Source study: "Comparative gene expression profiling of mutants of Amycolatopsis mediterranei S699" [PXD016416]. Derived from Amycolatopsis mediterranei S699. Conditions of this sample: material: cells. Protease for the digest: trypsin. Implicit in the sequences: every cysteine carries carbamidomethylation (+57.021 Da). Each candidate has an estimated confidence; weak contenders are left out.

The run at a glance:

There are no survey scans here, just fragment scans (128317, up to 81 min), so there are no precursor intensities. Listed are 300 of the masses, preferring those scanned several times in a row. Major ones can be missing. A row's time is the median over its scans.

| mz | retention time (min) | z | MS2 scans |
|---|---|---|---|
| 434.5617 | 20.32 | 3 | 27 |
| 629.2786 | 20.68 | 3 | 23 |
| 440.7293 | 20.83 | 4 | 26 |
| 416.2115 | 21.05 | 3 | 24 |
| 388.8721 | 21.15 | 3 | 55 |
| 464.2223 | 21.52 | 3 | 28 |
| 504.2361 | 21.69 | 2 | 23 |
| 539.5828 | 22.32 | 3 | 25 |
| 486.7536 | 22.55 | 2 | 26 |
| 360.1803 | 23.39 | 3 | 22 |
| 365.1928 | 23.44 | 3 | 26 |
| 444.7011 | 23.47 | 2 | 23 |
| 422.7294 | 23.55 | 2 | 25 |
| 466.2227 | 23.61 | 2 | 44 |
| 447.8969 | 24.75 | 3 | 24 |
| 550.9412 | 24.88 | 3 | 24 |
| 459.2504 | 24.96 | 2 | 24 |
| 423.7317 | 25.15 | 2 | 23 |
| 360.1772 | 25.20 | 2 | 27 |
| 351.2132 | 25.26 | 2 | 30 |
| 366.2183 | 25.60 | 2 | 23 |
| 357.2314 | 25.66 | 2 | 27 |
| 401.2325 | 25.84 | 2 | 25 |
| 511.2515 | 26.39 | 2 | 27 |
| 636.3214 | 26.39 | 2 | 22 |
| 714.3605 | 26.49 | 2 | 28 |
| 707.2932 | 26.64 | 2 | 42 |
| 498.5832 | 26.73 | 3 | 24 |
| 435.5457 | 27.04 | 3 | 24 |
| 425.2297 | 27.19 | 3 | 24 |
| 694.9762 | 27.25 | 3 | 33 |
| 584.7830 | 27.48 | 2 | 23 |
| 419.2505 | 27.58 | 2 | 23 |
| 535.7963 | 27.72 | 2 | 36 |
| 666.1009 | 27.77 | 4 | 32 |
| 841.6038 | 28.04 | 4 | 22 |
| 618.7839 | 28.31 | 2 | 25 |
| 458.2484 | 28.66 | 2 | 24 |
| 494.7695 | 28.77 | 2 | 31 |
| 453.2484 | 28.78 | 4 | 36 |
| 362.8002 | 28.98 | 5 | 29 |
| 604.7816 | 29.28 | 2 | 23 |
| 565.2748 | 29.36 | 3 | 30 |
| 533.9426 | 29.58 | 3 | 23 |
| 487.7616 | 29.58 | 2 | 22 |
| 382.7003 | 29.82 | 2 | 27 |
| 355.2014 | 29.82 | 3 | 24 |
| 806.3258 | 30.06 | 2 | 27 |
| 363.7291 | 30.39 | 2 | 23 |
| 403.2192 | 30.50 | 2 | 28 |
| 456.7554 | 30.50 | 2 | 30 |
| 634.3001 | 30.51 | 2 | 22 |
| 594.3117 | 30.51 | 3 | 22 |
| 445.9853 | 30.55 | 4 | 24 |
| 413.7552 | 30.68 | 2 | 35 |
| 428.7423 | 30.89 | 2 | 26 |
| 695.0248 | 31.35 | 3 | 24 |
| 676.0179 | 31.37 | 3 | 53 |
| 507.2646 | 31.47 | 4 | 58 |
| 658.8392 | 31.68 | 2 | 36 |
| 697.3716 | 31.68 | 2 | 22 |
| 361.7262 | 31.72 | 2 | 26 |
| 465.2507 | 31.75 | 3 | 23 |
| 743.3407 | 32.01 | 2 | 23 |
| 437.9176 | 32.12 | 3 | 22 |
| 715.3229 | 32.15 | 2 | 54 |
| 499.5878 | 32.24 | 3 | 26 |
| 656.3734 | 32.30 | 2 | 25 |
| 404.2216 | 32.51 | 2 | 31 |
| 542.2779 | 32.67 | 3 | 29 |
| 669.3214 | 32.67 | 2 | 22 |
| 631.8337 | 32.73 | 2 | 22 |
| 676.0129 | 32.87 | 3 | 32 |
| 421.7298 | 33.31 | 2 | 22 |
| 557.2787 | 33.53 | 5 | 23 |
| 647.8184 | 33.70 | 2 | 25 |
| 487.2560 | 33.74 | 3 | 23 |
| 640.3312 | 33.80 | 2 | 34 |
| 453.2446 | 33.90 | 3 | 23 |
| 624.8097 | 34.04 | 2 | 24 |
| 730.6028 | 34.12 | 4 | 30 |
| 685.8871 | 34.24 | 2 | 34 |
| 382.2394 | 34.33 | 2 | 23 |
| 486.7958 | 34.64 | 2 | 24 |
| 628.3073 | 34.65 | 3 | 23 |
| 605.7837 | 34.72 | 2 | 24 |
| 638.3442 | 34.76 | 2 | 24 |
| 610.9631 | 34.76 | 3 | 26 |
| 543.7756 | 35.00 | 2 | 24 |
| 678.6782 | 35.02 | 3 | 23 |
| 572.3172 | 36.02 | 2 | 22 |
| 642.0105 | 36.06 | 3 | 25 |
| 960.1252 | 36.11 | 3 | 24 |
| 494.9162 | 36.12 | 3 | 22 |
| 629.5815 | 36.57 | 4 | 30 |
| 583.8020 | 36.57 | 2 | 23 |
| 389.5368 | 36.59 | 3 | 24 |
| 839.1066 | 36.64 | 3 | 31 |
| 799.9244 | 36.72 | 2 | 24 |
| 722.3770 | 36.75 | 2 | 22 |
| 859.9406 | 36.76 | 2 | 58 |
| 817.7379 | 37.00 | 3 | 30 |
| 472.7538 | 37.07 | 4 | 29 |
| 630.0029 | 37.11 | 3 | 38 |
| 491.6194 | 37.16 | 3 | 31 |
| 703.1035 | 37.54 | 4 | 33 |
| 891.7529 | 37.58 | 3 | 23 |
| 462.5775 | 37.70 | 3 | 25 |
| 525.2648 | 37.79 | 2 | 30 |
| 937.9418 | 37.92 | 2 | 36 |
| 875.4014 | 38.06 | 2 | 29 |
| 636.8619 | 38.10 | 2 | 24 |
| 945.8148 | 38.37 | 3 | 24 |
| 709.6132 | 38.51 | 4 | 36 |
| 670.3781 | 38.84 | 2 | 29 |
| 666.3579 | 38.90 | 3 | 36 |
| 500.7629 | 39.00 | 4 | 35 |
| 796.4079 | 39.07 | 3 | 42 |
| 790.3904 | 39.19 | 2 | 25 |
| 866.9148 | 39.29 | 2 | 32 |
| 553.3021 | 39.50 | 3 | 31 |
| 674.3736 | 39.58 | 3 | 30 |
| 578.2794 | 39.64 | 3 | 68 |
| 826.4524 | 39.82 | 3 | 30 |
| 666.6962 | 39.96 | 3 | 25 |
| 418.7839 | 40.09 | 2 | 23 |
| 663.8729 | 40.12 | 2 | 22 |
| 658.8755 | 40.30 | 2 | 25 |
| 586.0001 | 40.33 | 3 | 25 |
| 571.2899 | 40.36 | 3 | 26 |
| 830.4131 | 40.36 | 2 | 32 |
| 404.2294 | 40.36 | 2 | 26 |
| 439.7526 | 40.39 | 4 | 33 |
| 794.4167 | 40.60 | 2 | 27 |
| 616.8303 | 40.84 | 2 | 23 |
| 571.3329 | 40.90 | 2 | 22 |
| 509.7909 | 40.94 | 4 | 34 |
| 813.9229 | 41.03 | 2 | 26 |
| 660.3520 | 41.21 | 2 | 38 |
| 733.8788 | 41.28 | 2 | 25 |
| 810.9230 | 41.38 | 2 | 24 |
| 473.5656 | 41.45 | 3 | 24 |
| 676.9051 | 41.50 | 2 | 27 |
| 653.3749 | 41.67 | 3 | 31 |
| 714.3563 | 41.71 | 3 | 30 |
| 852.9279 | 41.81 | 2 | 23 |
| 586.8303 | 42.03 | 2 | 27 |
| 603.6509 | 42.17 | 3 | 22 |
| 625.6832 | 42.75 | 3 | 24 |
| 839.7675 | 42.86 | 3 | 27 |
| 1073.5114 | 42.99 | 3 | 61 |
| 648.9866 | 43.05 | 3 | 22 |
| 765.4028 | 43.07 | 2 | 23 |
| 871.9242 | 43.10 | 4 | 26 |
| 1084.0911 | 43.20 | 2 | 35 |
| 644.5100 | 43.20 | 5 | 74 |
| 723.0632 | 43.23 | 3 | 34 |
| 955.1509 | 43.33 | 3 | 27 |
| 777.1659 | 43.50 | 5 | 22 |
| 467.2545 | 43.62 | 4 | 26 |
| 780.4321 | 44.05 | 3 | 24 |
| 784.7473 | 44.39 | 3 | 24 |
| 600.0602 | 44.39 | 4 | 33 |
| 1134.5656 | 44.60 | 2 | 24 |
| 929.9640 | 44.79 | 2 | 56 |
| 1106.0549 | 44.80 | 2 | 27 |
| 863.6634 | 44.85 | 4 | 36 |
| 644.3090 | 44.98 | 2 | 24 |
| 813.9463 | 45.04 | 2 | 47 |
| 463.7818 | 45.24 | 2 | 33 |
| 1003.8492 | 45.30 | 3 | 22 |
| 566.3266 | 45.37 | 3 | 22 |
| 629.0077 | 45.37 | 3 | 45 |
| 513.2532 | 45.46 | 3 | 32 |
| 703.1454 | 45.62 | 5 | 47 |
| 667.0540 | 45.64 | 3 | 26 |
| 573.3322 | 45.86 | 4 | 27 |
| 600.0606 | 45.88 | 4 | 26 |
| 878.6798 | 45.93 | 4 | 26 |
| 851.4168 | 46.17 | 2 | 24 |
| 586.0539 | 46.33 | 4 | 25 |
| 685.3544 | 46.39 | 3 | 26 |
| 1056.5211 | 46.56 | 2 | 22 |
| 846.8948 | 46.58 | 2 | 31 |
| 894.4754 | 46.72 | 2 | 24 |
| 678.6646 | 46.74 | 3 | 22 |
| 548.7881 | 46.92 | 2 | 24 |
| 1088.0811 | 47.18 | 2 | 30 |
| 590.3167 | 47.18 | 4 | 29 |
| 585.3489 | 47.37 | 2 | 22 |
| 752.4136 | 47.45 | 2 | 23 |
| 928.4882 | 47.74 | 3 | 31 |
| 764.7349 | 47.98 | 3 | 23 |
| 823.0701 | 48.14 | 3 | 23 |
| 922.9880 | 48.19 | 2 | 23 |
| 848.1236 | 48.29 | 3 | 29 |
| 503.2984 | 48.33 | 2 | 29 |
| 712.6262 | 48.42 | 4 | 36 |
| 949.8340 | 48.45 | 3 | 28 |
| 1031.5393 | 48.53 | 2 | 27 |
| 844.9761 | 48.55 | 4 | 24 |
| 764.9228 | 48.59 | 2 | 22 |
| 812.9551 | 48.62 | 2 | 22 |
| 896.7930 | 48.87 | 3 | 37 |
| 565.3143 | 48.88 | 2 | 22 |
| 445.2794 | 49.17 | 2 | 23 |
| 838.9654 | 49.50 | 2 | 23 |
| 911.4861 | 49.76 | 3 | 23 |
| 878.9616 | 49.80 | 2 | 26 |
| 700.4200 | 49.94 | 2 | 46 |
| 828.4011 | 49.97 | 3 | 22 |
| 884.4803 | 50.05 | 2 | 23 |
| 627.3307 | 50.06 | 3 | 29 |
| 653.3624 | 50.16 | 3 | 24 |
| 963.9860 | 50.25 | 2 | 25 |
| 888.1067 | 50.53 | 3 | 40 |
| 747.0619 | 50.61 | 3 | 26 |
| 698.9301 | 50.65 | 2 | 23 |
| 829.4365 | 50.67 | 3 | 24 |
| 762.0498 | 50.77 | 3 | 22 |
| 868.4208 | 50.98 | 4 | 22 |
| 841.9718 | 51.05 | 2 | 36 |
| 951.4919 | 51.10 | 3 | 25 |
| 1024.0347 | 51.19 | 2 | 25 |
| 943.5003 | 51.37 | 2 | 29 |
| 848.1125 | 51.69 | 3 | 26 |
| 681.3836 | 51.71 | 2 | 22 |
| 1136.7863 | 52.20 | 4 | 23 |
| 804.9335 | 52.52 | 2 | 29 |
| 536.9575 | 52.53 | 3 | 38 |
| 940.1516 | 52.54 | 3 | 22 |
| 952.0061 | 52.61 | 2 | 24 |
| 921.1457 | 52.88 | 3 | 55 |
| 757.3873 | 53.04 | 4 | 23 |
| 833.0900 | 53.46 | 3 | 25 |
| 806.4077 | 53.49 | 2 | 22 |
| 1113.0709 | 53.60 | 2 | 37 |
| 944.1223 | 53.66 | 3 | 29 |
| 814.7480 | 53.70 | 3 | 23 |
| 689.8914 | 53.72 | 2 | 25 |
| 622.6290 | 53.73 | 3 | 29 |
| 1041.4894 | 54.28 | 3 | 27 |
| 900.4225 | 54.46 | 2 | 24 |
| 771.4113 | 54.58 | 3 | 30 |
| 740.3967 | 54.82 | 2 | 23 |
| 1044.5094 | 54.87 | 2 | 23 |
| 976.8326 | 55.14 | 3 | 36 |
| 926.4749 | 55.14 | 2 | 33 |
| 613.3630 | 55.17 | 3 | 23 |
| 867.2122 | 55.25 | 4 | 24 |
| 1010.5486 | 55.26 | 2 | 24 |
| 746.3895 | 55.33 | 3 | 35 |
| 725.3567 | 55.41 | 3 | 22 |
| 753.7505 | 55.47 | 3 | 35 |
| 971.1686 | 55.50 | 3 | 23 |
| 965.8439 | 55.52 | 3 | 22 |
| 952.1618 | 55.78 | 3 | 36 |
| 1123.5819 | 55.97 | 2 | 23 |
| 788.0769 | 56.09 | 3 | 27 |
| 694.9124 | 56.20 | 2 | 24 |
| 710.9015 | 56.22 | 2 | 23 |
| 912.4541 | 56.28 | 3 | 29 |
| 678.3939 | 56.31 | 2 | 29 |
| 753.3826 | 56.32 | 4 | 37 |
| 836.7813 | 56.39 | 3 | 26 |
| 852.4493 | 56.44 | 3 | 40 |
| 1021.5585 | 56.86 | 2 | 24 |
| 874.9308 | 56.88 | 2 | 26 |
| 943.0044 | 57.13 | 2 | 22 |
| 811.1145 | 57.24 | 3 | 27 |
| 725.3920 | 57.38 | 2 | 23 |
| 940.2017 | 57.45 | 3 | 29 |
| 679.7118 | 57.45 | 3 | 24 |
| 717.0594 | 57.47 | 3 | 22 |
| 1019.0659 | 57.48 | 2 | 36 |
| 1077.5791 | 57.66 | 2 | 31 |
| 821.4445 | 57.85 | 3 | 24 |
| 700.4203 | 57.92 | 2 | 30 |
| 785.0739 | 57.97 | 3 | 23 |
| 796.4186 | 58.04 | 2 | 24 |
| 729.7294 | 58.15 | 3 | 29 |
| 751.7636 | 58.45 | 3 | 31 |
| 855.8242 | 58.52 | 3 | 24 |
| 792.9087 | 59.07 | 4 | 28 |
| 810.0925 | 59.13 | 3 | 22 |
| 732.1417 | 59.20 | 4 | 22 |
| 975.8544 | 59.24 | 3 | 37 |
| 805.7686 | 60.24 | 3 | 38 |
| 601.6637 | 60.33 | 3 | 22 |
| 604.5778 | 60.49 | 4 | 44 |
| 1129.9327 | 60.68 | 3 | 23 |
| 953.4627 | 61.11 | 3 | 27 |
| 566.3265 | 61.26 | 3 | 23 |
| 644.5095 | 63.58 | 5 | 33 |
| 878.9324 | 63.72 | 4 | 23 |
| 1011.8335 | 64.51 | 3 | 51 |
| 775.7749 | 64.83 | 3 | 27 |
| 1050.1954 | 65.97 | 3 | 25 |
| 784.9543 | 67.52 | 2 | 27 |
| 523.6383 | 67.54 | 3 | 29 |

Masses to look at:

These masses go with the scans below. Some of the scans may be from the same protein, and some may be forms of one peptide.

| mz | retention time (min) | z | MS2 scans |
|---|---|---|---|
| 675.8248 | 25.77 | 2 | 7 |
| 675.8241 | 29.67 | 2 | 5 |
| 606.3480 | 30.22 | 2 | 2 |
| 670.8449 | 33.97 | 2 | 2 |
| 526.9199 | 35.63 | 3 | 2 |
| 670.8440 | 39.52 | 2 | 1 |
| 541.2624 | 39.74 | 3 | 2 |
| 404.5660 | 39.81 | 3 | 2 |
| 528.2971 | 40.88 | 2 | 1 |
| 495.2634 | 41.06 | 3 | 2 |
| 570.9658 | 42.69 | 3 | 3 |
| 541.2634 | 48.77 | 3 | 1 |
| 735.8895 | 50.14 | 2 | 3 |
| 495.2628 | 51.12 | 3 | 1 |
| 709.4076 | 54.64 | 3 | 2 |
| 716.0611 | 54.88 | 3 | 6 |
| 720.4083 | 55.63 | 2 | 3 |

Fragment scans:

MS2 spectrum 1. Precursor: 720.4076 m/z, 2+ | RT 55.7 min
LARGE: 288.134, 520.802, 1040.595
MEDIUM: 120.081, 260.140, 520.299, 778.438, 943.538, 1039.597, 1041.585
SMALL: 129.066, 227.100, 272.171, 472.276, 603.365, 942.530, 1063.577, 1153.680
Annotation:
272.171	y_2
603.365	y_5
942.530	y_8
1039.597	y_9
520.299	y_9++
288.134	b_2
260.140	a_2
227.100	internal PE
120.081	imm(F)
What it could be: {"TWLPPEIFALPR": 0.90}

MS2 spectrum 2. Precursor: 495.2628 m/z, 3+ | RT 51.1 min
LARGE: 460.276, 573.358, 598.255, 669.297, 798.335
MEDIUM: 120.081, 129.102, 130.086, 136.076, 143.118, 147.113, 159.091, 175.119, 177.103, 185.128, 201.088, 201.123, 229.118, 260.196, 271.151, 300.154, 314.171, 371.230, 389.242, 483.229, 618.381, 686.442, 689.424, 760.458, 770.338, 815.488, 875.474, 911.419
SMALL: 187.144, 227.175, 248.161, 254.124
Annotation:
147.113	y_1
260.196	y_2
389.242	y_3
460.276	y_4
573.358	y_5
686.442	y_6
815.488	y_7
271.151	b_2
483.229	b_4
598.255	b_5
669.297	b_6
798.335	b_7
911.419	b_8
129.102	y_1-H2O
130.086	y_1-NH3
371.230	y_3-H2O
254.124	b_2-NH3
770.338	a_7
185.128	internal LA
201.088	internal AE
227.175	internal LL
314.171	internal AEL
What it could be: {"NRPDDAELLAELK": 0.99}

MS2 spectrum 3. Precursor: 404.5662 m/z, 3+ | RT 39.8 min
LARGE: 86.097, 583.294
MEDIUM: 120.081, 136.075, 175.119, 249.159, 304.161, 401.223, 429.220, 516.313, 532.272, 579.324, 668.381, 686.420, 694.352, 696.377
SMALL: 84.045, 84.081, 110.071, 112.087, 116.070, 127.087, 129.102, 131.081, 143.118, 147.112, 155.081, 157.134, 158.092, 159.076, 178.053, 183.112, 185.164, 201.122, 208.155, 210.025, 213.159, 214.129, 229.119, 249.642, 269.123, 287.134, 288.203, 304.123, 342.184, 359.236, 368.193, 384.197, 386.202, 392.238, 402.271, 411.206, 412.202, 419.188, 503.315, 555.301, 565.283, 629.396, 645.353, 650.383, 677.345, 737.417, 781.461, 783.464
Annotation:
175.119	y_1
304.161	y_2
516.313	y_4
629.396	y_5
686.420	y_6
783.464	y_7
392.238	y_7++
214.129	b_2
342.184	b_3
429.220	b_4
583.294	b_6
696.377	b_7
158.092	y_1-NH3
287.134	y_2-NH3
386.202	y_3-NH3
411.206	b_4-H2O
565.283	b_6-H2O
401.223	a_4
555.301	a_6
668.381	a_7
127.087	internal PG-CO
155.081	internal PG
185.164	internal LV-CO
201.122	internal VE-CO
213.159	internal LV
229.119	internal VE
84.045	imm(E-H2O)
86.097	imm(L/I)
112.087	imm(R-NH3)
What it could be: {"RGQSPGLLVER": 0.99}

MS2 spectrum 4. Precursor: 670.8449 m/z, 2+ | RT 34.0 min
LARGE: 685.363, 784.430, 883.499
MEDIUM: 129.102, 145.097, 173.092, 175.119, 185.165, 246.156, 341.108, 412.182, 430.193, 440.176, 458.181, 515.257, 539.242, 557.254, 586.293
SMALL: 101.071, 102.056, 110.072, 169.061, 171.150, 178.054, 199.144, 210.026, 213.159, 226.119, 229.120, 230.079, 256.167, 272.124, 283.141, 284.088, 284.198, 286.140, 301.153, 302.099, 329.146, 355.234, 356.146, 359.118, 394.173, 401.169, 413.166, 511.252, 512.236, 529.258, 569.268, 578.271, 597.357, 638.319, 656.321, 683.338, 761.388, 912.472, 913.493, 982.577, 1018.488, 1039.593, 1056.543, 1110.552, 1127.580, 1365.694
Annotation:
175.119	y_1
246.156	y_2
515.257	y_5
586.293	y_6
685.363	y_7
784.430	y_8
883.499	y_9
982.577	y_10
1039.593	y_11
302.099	b_3
359.118	b_4
458.181	b_5
557.254	b_6
656.321	b_7
569.268	y_6-NH3
169.061	b_2-H2O
284.088	b_3-H2O
341.108	b_4-H2O
440.176	b_5-H2O
539.242	b_6-H2O
638.319	b_7-H2O
102.056	a_1
430.193	a_5
529.258	a_6
171.150	internal VV-CO
199.144	internal VV
226.119	internal AGP
230.079	internal GDG
256.167	internal GVV
272.124	internal DGV
329.146	internal GDGV
355.234	internal GVVV
What it could be: {"EGDGVVVVAGPDAR": 0.99}

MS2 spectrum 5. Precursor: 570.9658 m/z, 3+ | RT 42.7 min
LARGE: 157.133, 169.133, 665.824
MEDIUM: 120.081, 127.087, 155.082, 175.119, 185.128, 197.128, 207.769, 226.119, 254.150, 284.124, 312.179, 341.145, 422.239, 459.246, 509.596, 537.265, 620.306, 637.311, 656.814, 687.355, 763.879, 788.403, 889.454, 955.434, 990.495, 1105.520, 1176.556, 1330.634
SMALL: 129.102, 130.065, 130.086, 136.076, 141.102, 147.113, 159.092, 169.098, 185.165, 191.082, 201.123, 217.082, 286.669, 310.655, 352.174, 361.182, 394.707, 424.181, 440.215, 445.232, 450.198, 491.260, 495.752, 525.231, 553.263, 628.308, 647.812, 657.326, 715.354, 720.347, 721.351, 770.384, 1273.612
Annotation:
175.119	y_1
312.179	y_2
459.246	y_3
286.669	y_4++
687.355	y_5
788.403	y_6
394.707	y_6++
889.454	y_7
445.232	y_7++
990.495	y_8
495.752	y_8++
1105.520	y_9
553.263	y_9++
1176.556	y_10
1273.612	y_11
637.311	y_11++
1330.634	y_12
665.824	y_12++
715.354	y_13++
763.879	y_14++
185.128	b_2
770.384	y_6-H2O
628.308	y_11-H2O++
656.814	y_12-H2O++
157.133	a_2
127.087	internal GP-CO
141.102	internal PA-CO
155.082	internal GP
169.098	internal PA
169.133	internal PV-CO
197.128	internal PV
217.082	internal DT
226.119	internal GPA
254.150	internal PVG
284.124	internal PAD
341.145	internal GPAD
422.239	internal PVGPA
537.265	internal PVGPAD
120.081	imm(F)
What it could be: {"AIPVGPADTTTDLFHR": 0.99}

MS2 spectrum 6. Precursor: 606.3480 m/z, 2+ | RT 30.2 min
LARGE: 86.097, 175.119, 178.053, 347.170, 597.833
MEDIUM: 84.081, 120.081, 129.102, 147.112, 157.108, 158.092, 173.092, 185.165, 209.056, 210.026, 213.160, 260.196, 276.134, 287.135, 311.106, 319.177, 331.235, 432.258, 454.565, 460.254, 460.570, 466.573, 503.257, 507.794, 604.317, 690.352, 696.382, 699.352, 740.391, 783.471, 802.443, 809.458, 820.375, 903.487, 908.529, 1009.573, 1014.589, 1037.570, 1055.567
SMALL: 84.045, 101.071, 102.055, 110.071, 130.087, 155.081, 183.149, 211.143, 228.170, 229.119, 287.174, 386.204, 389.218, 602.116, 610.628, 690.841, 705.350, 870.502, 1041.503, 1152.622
Same neutral mass as scan 3, in a different charge state, but 10 min earlier. Recurring here: that scan's b_7, y_1 and y_7.
Annotation:
175.119	y_1
783.471	y_7
870.502	y_8
696.382	b_7
809.458	b_8
908.529	b_9
1037.570	b_10
157.108	y_1-H2O
158.092	y_1-NH3
287.135	y_2-NH3
386.204	y_3-NH3
1009.573	a_10
597.833	precursor-NH3++
84.045	imm(E-H2O)
86.097	imm(L/I)
101.071	imm(Q)
102.055	imm(E)
What it could be: {"RGQSPGLLVER": 0.99}

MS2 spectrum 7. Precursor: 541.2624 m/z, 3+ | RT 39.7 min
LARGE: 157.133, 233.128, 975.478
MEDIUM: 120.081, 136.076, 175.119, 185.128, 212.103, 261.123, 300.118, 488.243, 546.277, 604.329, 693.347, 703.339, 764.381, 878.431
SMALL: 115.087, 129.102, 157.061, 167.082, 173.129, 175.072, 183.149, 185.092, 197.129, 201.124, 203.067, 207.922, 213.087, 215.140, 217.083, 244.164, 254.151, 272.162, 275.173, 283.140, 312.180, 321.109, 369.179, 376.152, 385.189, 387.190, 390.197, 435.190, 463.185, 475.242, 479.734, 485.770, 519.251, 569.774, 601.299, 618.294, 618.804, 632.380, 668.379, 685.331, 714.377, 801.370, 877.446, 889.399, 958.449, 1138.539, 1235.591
Annotation:
175.119	y_1
312.180	y_2
475.242	y_3
546.277	y_4
693.347	y_5
764.381	y_6
878.431	y_7
975.478	y_8
488.243	y_8++
1138.539	y_9
569.774	y_9++
1235.591	y_10
618.294	y_10++
185.128	b_2
272.162	b_3
387.190	b_4
958.449	y_8-NH3
479.734	y_8-NH3++
254.151	b_3-H2O
369.179	b_4-H2O
157.133	a_2
244.164	a_3
173.129	internal LS-CO
175.072	internal SD-CO
185.092	internal DP-CO
201.124	internal LS
203.067	internal SD
212.103	internal PN
213.087	internal DP
233.128	internal PY-CO
261.123	internal PY
283.140	internal PNA
300.118	internal SDP
376.152	internal DPY
463.185	internal SDPY
120.081	imm(F)
136.076	imm(Y)
What it could be: {"ALSDPYPNAFAYHR": 0.99}

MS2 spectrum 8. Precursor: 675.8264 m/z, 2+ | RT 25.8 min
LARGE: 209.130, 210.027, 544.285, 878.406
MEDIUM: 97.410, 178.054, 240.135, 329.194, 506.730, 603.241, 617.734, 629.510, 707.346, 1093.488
Annotation:
329.194	y_3
544.285	y_6
707.346	y_7
878.406	y_9
1093.488	y_11
240.135	b_3-H2O
What it could be: {"ASVSQGNYGGTPGR": 0.90}

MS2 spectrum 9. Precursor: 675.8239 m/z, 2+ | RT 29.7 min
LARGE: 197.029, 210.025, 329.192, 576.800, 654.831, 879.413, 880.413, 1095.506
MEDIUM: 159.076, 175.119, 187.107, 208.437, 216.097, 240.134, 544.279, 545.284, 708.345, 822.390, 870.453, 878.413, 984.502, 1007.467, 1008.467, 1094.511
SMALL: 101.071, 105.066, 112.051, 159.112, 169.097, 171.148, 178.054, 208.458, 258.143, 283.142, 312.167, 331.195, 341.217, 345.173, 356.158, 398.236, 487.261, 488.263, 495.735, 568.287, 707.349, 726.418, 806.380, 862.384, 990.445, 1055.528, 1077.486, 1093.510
The same precursor as scan 8, but 4 min later. The peaks in common include that scan's y_3, y_6, y_7, y_9 and y_11.
Annotation:
175.119	y_1
329.192	y_3
487.261	y_5
544.279	y_6
707.349	y_7
878.413	y_9
1093.510	y_11
159.076	b_2
258.143	b_3
345.173	b_4
312.167	y_3-NH3
240.134	b_3-H2O
216.097	internal GGT
101.071	imm(Q)
What it could be: {"ASVSQGNYGGTPGR": 0.99}

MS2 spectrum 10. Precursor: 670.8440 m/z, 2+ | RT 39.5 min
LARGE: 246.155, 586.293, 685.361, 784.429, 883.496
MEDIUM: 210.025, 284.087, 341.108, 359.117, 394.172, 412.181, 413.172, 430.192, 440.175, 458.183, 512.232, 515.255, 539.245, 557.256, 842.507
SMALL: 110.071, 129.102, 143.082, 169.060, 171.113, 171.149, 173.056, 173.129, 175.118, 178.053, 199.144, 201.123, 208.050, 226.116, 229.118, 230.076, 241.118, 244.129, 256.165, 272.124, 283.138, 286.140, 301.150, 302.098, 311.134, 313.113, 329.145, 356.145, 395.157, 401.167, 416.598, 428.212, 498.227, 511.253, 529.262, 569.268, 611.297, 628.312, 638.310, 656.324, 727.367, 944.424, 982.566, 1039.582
The same precursor as scan 4, but 6 min later. Shared peaks include that scan's y_2, y_5, y_6, y_7, y_8, y_9, y_10 and y_11.
Annotation:
175.118	y_1
246.155	y_2
515.255	y_5
586.293	y_6
685.361	y_7
784.429	y_8
883.496	y_9
982.566	y_10
1039.582	y_11
302.098	b_3
359.117	b_4
458.183	b_5
557.256	b_6
656.324	b_7
498.227	y_5-NH3
569.268	y_6-NH3
169.060	b_2-H2O
284.087	b_3-H2O
341.108	b_4-H2O
440.175	b_5-H2O
539.245	b_6-H2O
638.310	b_7-H2O
430.192	a_5
529.262	a_6
171.113	internal VA
171.149	internal VV-CO
173.056	internal GD
199.144	internal VV
226.116	internal AGP
230.076	internal GDG
256.165	internal GVV
272.124	internal DGV
329.145	internal GDGV
What it could be: {"EGDGVVVVAGPDAR": 0.99}

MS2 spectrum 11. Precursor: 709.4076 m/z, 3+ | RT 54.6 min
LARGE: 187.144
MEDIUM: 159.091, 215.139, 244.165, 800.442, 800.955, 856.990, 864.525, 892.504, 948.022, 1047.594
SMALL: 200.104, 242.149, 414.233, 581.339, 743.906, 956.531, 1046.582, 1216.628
Annotation:
244.165	y_2
581.339	y_5
864.525	y_8
743.906	y_14++
800.442	y_15++
856.990	y_16++
892.504	y_17++
956.531	y_18++
215.139	b_2
414.233	b_4
948.022	y_18-NH3++
187.144	a_2
200.104	internal QA
242.149	internal LQ
What it could be: {"TLQALIDAGHEIALVVTHPK": 0.90}

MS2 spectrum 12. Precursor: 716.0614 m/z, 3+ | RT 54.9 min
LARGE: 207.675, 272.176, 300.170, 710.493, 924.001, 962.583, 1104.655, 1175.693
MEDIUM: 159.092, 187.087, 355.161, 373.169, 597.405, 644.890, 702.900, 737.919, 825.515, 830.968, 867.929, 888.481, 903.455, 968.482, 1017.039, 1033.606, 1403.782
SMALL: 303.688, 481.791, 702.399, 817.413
Annotation:
597.405	y_5
710.493	y_6
825.515	y_7
962.583	y_8
481.791	y_8++
1033.606	y_9
1104.655	y_10
1175.693	y_11
644.890	y_12++
1403.782	y_13
702.399	y_13++
737.919	y_14++
830.968	y_16++
888.481	y_17++
924.001	y_18++
1017.039	y_19++
300.170	b_2
272.176	a_2
373.169	internal ADSV
159.092	imm(W)
702.900	y_13++ isotope
What it could be: {"IWADSVADLAAAHDIPVLLR": 0.99}

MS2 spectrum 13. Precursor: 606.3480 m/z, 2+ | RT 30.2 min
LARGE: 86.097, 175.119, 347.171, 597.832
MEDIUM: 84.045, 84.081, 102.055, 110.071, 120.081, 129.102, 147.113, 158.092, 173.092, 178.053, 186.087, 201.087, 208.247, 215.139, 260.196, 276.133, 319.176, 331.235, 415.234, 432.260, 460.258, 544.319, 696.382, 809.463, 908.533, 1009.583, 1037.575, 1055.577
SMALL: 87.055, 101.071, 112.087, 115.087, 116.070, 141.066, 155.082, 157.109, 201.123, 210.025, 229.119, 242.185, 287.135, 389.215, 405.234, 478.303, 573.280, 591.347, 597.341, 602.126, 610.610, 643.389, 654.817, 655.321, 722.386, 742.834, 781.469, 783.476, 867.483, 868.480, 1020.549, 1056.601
The same precursor as scan 6 and at about the same time. Shared peaks include scan 6's b_7, b_8, b_9, b_10, y_1 and y_7.
Annotation:
175.119	y_1
783.476	y_7
1055.577	y_10
696.382	b_7
809.463	b_8
405.234	b_8++
908.533	b_9
1037.575	b_10
157.109	y_1-H2O
158.092	y_1-NH3
287.135	y_2-NH3
1020.549	b_10-NH3
781.469	a_8
1009.583	a_10
597.341	precursor-H2O++
597.832	precursor-NH3++
84.045	imm(E-H2O)
86.097	imm(L/I)
101.071	imm(Q)
102.055	imm(E)
112.087	imm(R-NH3)
What it could be: {"RGQSPGLLVER": 0.99}

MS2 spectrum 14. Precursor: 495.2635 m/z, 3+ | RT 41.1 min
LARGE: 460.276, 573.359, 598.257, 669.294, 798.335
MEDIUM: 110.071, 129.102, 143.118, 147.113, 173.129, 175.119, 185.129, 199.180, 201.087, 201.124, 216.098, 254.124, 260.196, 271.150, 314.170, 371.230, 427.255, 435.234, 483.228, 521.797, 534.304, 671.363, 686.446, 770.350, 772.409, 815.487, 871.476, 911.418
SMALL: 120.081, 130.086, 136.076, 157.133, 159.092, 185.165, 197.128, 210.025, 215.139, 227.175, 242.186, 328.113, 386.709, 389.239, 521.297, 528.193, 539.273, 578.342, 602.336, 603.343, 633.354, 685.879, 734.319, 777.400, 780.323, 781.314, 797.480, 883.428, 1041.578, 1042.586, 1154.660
The same precursor as scan 2, but 10 min earlier. Recurring here: that scan's b_8, y_1, y_2, y_3, y_4, y_5, y_6 and y_7.
Annotation:
147.113	y_1
260.196	y_2
389.239	y_3
460.276	y_4
573.359	y_5
686.446	y_6
815.487	y_7
271.150	b_2
483.228	b_4
598.257	b_5
669.294	b_6
798.335	b_7
911.418	b_8
129.102	y_1-H2O
130.086	y_1-NH3
242.186	y_2-H2O
371.230	y_3-H2O
797.480	y_7-H2O
254.124	b_2-NH3
780.323	b_7-H2O
781.314	b_7-NH3
539.273	b_10-H2O++
883.428	a_8
157.133	internal LA-CO
185.129	internal LA
199.180	internal LL-CO
201.087	internal AE
227.175	internal LL
314.170	internal AEL
328.113	internal PDD
427.255	internal AELL
528.193	internal PDDAE
What it could be: {"NRPDDAELLAELK": 0.99}
Likely also present: LSQLGLVTHVPYR (3+, m/z 494.95): y_1 175.119, b_2 201.124, y_3 435.234, y_4 534.304, y_5 671.363, y_6 772.409, y_7 871.476, y_9 1041.578, y_10 1154.660

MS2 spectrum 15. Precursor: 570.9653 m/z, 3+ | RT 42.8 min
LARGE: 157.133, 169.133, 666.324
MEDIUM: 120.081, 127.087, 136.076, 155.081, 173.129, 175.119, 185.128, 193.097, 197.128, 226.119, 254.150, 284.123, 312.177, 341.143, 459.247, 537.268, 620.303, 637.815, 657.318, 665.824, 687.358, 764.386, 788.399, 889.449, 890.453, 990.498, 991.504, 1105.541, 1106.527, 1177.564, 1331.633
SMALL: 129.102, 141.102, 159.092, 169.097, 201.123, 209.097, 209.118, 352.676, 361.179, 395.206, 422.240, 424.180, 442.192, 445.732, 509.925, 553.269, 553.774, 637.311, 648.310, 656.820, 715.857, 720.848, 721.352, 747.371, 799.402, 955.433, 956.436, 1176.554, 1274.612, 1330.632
The same precursor as scan 5 and at about the same time. The peaks in common include scan 5's y_7, y_8, y_9, y_9++, y_10, y_11++, y_12 and y_12++.
Annotation:
175.119	y_1
312.177	y_2
459.247	y_3
687.358	y_5
788.399	y_6
889.449	y_7
990.498	y_8
1105.541	y_9
553.269	y_9++
1176.554	y_10
637.311	y_11++
1330.632	y_12
665.824	y_12++
185.128	b_2
656.820	y_12-H2O++
657.318	y_12-NH3++
157.133	a_2
226.119	internal GPA
254.150	internal PVG
284.123	internal PAD
341.143	internal GPAD
422.240	internal PVGPA
537.268	internal PVGPAD
120.081	imm(F)
553.774	y_9++ isotope
What it could be: {"AIPVGPADTTTDLFHR": 0.99}

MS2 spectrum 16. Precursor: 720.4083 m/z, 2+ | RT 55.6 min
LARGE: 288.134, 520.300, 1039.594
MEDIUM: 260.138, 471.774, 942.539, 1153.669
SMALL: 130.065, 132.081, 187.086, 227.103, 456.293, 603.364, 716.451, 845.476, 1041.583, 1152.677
The same precursor as scan 1 and at about the same time. Shared peaks include that scan's b_2, y_5, y_8, y_9 and y_9++.
Annotation:
456.293	y_4
603.364	y_5
716.451	y_6
942.539	y_8
471.774	y_8++
1039.594	y_9
520.300	y_9++
1152.677	y_10
288.134	b_2
260.138	a_2
227.103	internal PE
What it could be: {"TWLPPEIFALPR": 0.99}

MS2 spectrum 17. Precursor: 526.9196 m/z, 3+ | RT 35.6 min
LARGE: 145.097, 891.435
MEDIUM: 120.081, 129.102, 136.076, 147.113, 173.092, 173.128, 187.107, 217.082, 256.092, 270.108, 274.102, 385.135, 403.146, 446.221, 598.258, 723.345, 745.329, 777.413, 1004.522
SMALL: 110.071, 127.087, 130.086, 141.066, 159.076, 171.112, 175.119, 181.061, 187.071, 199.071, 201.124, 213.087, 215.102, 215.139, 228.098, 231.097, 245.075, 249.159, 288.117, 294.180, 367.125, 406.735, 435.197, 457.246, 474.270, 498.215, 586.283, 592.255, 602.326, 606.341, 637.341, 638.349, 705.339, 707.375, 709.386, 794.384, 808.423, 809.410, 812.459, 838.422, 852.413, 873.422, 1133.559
Annotation:
147.113	y_1
294.180	y_2
457.246	y_3
586.283	y_4
723.345	y_5
794.384	y_6
891.435	y_7
446.221	y_7++
1004.522	y_8
1133.559	y_9
173.092	b_2
288.117	b_3
129.102	y_1-H2O
130.086	y_1-NH3
705.339	y_5-H2O
873.422	y_7-H2O
270.108	b_3-H2O
145.097	a_2
141.066	internal GT-H2O
159.076	internal GT
187.071	internal AD
213.087	internal TE-H2O
231.097	internal TE
256.092	internal DGT-H2O
274.102	internal DGT
403.146	internal DGTE
435.197	internal PAHE
598.258	internal PAHEY
745.329	internal PAHEYF
110.071	imm(H)
120.081	imm(F)
136.076	imm(Y)
What it could be: {"TADGTELPAHEYFK": 0.99}

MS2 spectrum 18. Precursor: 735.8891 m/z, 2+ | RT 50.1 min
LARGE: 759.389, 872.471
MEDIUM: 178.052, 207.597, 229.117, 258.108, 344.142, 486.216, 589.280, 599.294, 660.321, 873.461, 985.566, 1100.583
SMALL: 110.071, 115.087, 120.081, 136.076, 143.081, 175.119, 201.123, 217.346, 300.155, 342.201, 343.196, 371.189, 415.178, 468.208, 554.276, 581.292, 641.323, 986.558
Annotation:
175.119	y_1
589.280	y_4
660.321	y_5
759.389	y_6
872.471	y_7
1100.583	y_9
143.081	b_2
258.108	b_3
371.189	b_4
486.216	b_5
468.208	b_5-H2O
581.292	b_6-H2O
115.087	a_2
343.196	a_4
201.123	internal DL-CO
229.117	internal DL
300.155	internal ADL
342.201	internal LDL
344.142	internal DLD
415.178	internal ADLD
What it could be: {"AADLDLIVANNWR": 0.99}

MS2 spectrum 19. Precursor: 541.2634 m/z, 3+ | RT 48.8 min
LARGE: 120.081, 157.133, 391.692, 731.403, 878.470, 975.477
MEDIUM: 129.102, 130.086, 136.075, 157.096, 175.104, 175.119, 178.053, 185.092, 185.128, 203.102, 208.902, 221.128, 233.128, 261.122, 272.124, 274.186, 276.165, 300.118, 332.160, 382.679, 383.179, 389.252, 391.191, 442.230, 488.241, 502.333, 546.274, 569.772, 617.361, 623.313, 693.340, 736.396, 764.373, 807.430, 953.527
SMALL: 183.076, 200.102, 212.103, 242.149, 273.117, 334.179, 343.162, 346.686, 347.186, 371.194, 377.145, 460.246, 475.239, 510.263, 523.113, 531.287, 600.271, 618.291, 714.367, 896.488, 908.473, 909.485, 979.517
The same precursor as scan 7, but 9 min later. Recurring here: scan 7's y_3, y_4, y_5, y_6, y_8, y_8++, y_9++ and y_10++.
Annotation:
175.119	y_1
475.239	y_3
546.274	y_4
693.340	y_5
764.373	y_6
975.477	y_8
488.241	y_8++
569.772	y_9++
618.291	y_10++
185.128	b_2
157.133	a_2
300.118	internal SDP
120.081	imm(F)
136.075	imm(Y)
What it could be: {"ALSDPYPNAFAYHR": 0.99}
Likely also present: TTFNDILTR (2+, m/z 540.79): b_2 203.102, y_2 276.165, y_4 502.333, y_5 617.361, y_6 731.403, y_7 878.470, y_8 979.517

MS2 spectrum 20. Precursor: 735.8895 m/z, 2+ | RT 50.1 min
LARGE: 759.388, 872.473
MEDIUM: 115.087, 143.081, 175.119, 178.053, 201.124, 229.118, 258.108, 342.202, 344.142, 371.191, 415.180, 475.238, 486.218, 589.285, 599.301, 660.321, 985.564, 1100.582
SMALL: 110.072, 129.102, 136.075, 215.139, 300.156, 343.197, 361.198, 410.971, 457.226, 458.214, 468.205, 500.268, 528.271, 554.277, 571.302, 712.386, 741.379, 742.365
Same precursor as scan 18 and at about the same time. Recurring here: scan 18's b_4, b_5, y_1, y_4, y_5, y_6, y_7 and y_9.
Annotation:
175.119	y_1
361.198	y_2
475.238	y_3
589.285	y_4
660.321	y_5
759.388	y_6
872.473	y_7
985.564	y_8
1100.582	y_9
143.081	b_2
258.108	b_3
371.191	b_4
486.218	b_5
599.301	b_6
712.386	b_7
458.214	y_3-NH3
742.365	y_6-NH3
468.205	b_5-H2O
115.087	a_2
343.197	a_4
201.124	internal DL-CO
229.118	internal DL
300.156	internal ADL
342.202	internal LDL
344.142	internal DLD
415.180	internal ADLD
457.226	internal DLDL
What it could be: {"AADLDLIVANNWR": 0.99}

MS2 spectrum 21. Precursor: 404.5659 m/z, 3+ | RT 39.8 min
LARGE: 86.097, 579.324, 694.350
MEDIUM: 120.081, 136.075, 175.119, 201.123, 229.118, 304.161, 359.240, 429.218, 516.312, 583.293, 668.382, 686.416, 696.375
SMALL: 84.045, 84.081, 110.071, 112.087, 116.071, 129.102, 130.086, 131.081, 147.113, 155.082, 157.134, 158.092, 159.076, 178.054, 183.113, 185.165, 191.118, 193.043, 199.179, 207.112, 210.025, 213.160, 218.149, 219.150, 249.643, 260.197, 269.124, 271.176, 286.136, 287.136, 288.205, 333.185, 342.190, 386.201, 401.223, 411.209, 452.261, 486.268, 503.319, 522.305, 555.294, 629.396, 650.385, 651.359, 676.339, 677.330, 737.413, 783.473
Same precursor as scan 3 and at about the same time. The peaks in common include that scan's b_6, b_7, y_1, y_2, y_4, y_5, y_6 and y_7.
Annotation:
175.119	y_1
304.161	y_2
516.312	y_4
629.396	y_5
686.416	y_6
783.473	y_7
342.190	b_3
429.218	b_4
583.293	b_6
696.375	b_7
158.092	y_1-NH3
287.136	y_2-NH3
386.201	y_3-NH3
411.209	b_4-H2O
401.223	a_4
555.294	a_6
668.382	a_7
155.082	internal PG
185.165	internal LV-CO
213.160	internal LV
84.045	imm(E-H2O)
86.097	imm(L/I)
112.087	imm(R-NH3)
What it could be: {"RGQSPGLLVER": 0.99}
Likely also present: LDGYALR (2+, m/z 404.22): b_2 229.118, b_3 286.136, y_3 359.240, y_4 522.305, y_5 579.324, y_6 694.350

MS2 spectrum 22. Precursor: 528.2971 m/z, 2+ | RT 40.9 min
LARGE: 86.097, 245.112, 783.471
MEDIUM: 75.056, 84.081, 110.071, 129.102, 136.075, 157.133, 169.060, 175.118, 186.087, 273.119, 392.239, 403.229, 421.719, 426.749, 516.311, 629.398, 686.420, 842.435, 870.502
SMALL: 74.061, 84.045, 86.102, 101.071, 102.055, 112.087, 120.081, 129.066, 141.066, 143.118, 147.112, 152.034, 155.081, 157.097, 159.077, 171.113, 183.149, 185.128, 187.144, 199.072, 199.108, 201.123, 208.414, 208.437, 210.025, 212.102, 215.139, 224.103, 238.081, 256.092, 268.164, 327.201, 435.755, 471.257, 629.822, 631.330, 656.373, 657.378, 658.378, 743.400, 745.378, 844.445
Relative to scan 21, the neutral mass is about 156.10 Da lighter. Shared peaks include that scan's y_1, y_4, y_5, y_6 and y_7. Shifted by that mass: that scan's b_4 to 273.119 (b_3 here).
Annotation:
175.118	y_1
403.229	y_3
516.311	y_4
629.398	y_5
686.420	y_6
783.471	y_7
392.239	y_7++
870.502	y_8
435.755	y_8++
186.087	b_2
273.119	b_3
426.749	y_8-H2O++
169.060	b_2-NH3
256.092	b_3-NH3
143.118	internal GL-CO
155.081	internal PG
171.113	internal GL
268.164	internal PGL
84.045	imm(E-H2O)
86.097	imm(L/I)
101.071	imm(Q)
102.055	imm(E)
112.087	imm(R-NH3)
What it could be: {"GQSPGLLVER": 0.99}

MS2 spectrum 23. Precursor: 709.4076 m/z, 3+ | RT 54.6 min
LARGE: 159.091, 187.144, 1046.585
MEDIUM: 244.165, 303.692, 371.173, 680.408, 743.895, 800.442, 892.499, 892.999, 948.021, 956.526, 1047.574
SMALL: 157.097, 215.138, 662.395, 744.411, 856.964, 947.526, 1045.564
The same precursor as scan 11 and at about the same time. Shared peaks include scan 11's b_2, y_2, y_14++, y_15++, y_17++ and y_18++.
Annotation:
244.165	y_2
680.408	y_6
743.895	y_14++
800.442	y_15++
892.499	y_17++
956.526	y_18++
215.138	b_2
662.395	y_6-H2O
947.526	y_18-H2O++
948.021	y_18-NH3++
187.144	a_2
892.999	y_17++ isotope
What it could be: {"TLQALIDAGHEIALVVTHPK": 0.90}

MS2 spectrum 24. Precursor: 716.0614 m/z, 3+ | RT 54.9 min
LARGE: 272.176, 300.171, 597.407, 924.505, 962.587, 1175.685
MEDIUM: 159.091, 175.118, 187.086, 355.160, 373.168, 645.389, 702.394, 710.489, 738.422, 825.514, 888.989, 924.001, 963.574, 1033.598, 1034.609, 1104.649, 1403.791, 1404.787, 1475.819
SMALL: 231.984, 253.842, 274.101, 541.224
Same precursor as scan 12 and at about the same time. The peaks in common include scan 12's y_7, y_8, y_9, y_10, y_11, y_13, y_13++ and y_18++.
Annotation:
175.118	y_1
597.407	y_5
710.489	y_6
825.514	y_7
962.587	y_8
1033.598	y_9
1104.649	y_10
1175.685	y_11
1403.791	y_13
702.394	y_13++
924.001	y_18++
300.171	b_2
272.176	a_2
274.101	internal ADS
373.168	internal ADSV
159.091	imm(W)
1034.609	y_9 isotope
1404.787	y_13 isotope
What it could be: {"IWADSVADLAAAHDIPVLLR": 0.99}

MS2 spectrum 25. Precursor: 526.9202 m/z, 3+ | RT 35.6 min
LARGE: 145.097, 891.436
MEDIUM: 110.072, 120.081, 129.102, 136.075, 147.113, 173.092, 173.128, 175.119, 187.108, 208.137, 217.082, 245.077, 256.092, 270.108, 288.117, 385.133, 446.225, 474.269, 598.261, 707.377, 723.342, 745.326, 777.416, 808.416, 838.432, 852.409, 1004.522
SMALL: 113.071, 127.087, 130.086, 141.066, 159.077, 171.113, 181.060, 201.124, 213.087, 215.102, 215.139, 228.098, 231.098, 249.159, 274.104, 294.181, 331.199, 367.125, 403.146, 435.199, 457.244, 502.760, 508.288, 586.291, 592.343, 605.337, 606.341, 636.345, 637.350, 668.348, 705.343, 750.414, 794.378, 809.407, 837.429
The same precursor as scan 17 and at about the same time. Shared peaks include scan 17's y_2, y_3, y_4, y_5, y_6, y_7, y_7++ and y_8.
Annotation:
147.113	y_1
294.181	y_2
457.244	y_3
586.291	y_4
723.342	y_5
794.378	y_6
891.436	y_7
446.225	y_7++
1004.522	y_8
502.760	y_8++
173.092	b_2
288.117	b_3
129.102	y_1-H2O
130.086	y_1-NH3
705.343	y_5-H2O
270.108	b_3-H2O
145.097	a_2
141.066	internal GT-H2O
159.077	internal GT
213.087	internal TE-H2O
231.098	internal TE
256.092	internal DGT-H2O
274.104	internal DGT
403.146	internal DGTE
435.199	internal PAHE
598.261	internal PAHEY
745.326	internal PAHEYF
110.072	imm(H)
120.081	imm(F)
136.075	imm(Y)
What it could be: {"TADGTELPAHEYFK": 0.99}

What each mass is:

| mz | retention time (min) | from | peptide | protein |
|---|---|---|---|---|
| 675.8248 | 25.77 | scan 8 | ASVSQGNYGGTPGR | Methionyl-tRNA formyltransferase (A0A9R0NZR5) |
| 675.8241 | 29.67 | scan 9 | ASVSQGNYGGTPGR | Methionyl-tRNA formyltransferase (A0A9R0NZR5) |
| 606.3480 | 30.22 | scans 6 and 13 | RGQSPGLLVER | Methionyl-tRNA formyltransferase (A0A9R0NZR5) |
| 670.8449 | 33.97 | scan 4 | EGDGVVVVAGPDAR | Methionyl-tRNA formyltransferase (A0A9R0NZR5) |
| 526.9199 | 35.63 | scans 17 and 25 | TADGTELPAHEYFK | Methionyl-tRNA formyltransferase (A0A9R0NZR5) |
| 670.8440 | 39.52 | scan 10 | EGDGVVVVAGPDAR | Methionyl-tRNA formyltransferase (A0A9R0NZR5) |
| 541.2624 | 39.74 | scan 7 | ALSDPYPNAFAYHR | Methionyl-tRNA formyltransferase (A0A9R0NZR5) |
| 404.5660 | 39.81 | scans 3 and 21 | RGQSPGLLVER | Methionyl-tRNA formyltransferase (A0A9R0NZR5) |
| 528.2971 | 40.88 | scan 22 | GQSPGLLVER | Methionyl-tRNA formyltransferase (A0A9R0NZR5) |
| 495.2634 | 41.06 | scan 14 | NRPDDAELLAELK | Methionyl-tRNA formyltransferase (A0A9R0NZR5) |
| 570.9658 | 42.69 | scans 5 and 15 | AIPVGPADTTTDLFHR | Methionyl-tRNA formyltransferase (A0A9R0NZR5) |
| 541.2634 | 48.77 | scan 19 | ALSDPYPNAFAYHR | Methionyl-tRNA formyltransferase (A0A9R0NZR5) |
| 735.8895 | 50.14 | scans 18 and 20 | AADLDLIVANNWR | Methionyl-tRNA formyltransferase (A0A9R0NZR5) |
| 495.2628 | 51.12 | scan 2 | NRPDDAELLAELK | Methionyl-tRNA formyltransferase (A0A9R0NZR5) |
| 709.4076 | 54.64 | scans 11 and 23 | TLQALIDAGHEIALVVTHPK | Methionyl-tRNA formyltransferase (A0A9R0NZR5) |
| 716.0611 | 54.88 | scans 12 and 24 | IWADSVADLAAAHDIPVLLR | Methionyl-tRNA formyltransferase (A0A9R0NZR5) |
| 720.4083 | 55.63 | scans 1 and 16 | TWLPPEIFALPR | Methionyl-tRNA formyltransferase (A0A9R0NZR5) |

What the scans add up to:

- Scans 1, 2, 3, 4, 5, 6, 7, 8, 9, 10, 11, 12, 13, 14, 15, 16, 17, 18, 19, 20, 21, 22, 23, 24 and 25: 12 peptides of Methionyl-tRNA formyltransferase (RAM_25660, A0A9R0NZR5). These scans cover residues 15-34, 42-99, 151-166, 224-237, 246-259, 264-288 and 291-304 of its 314 residues.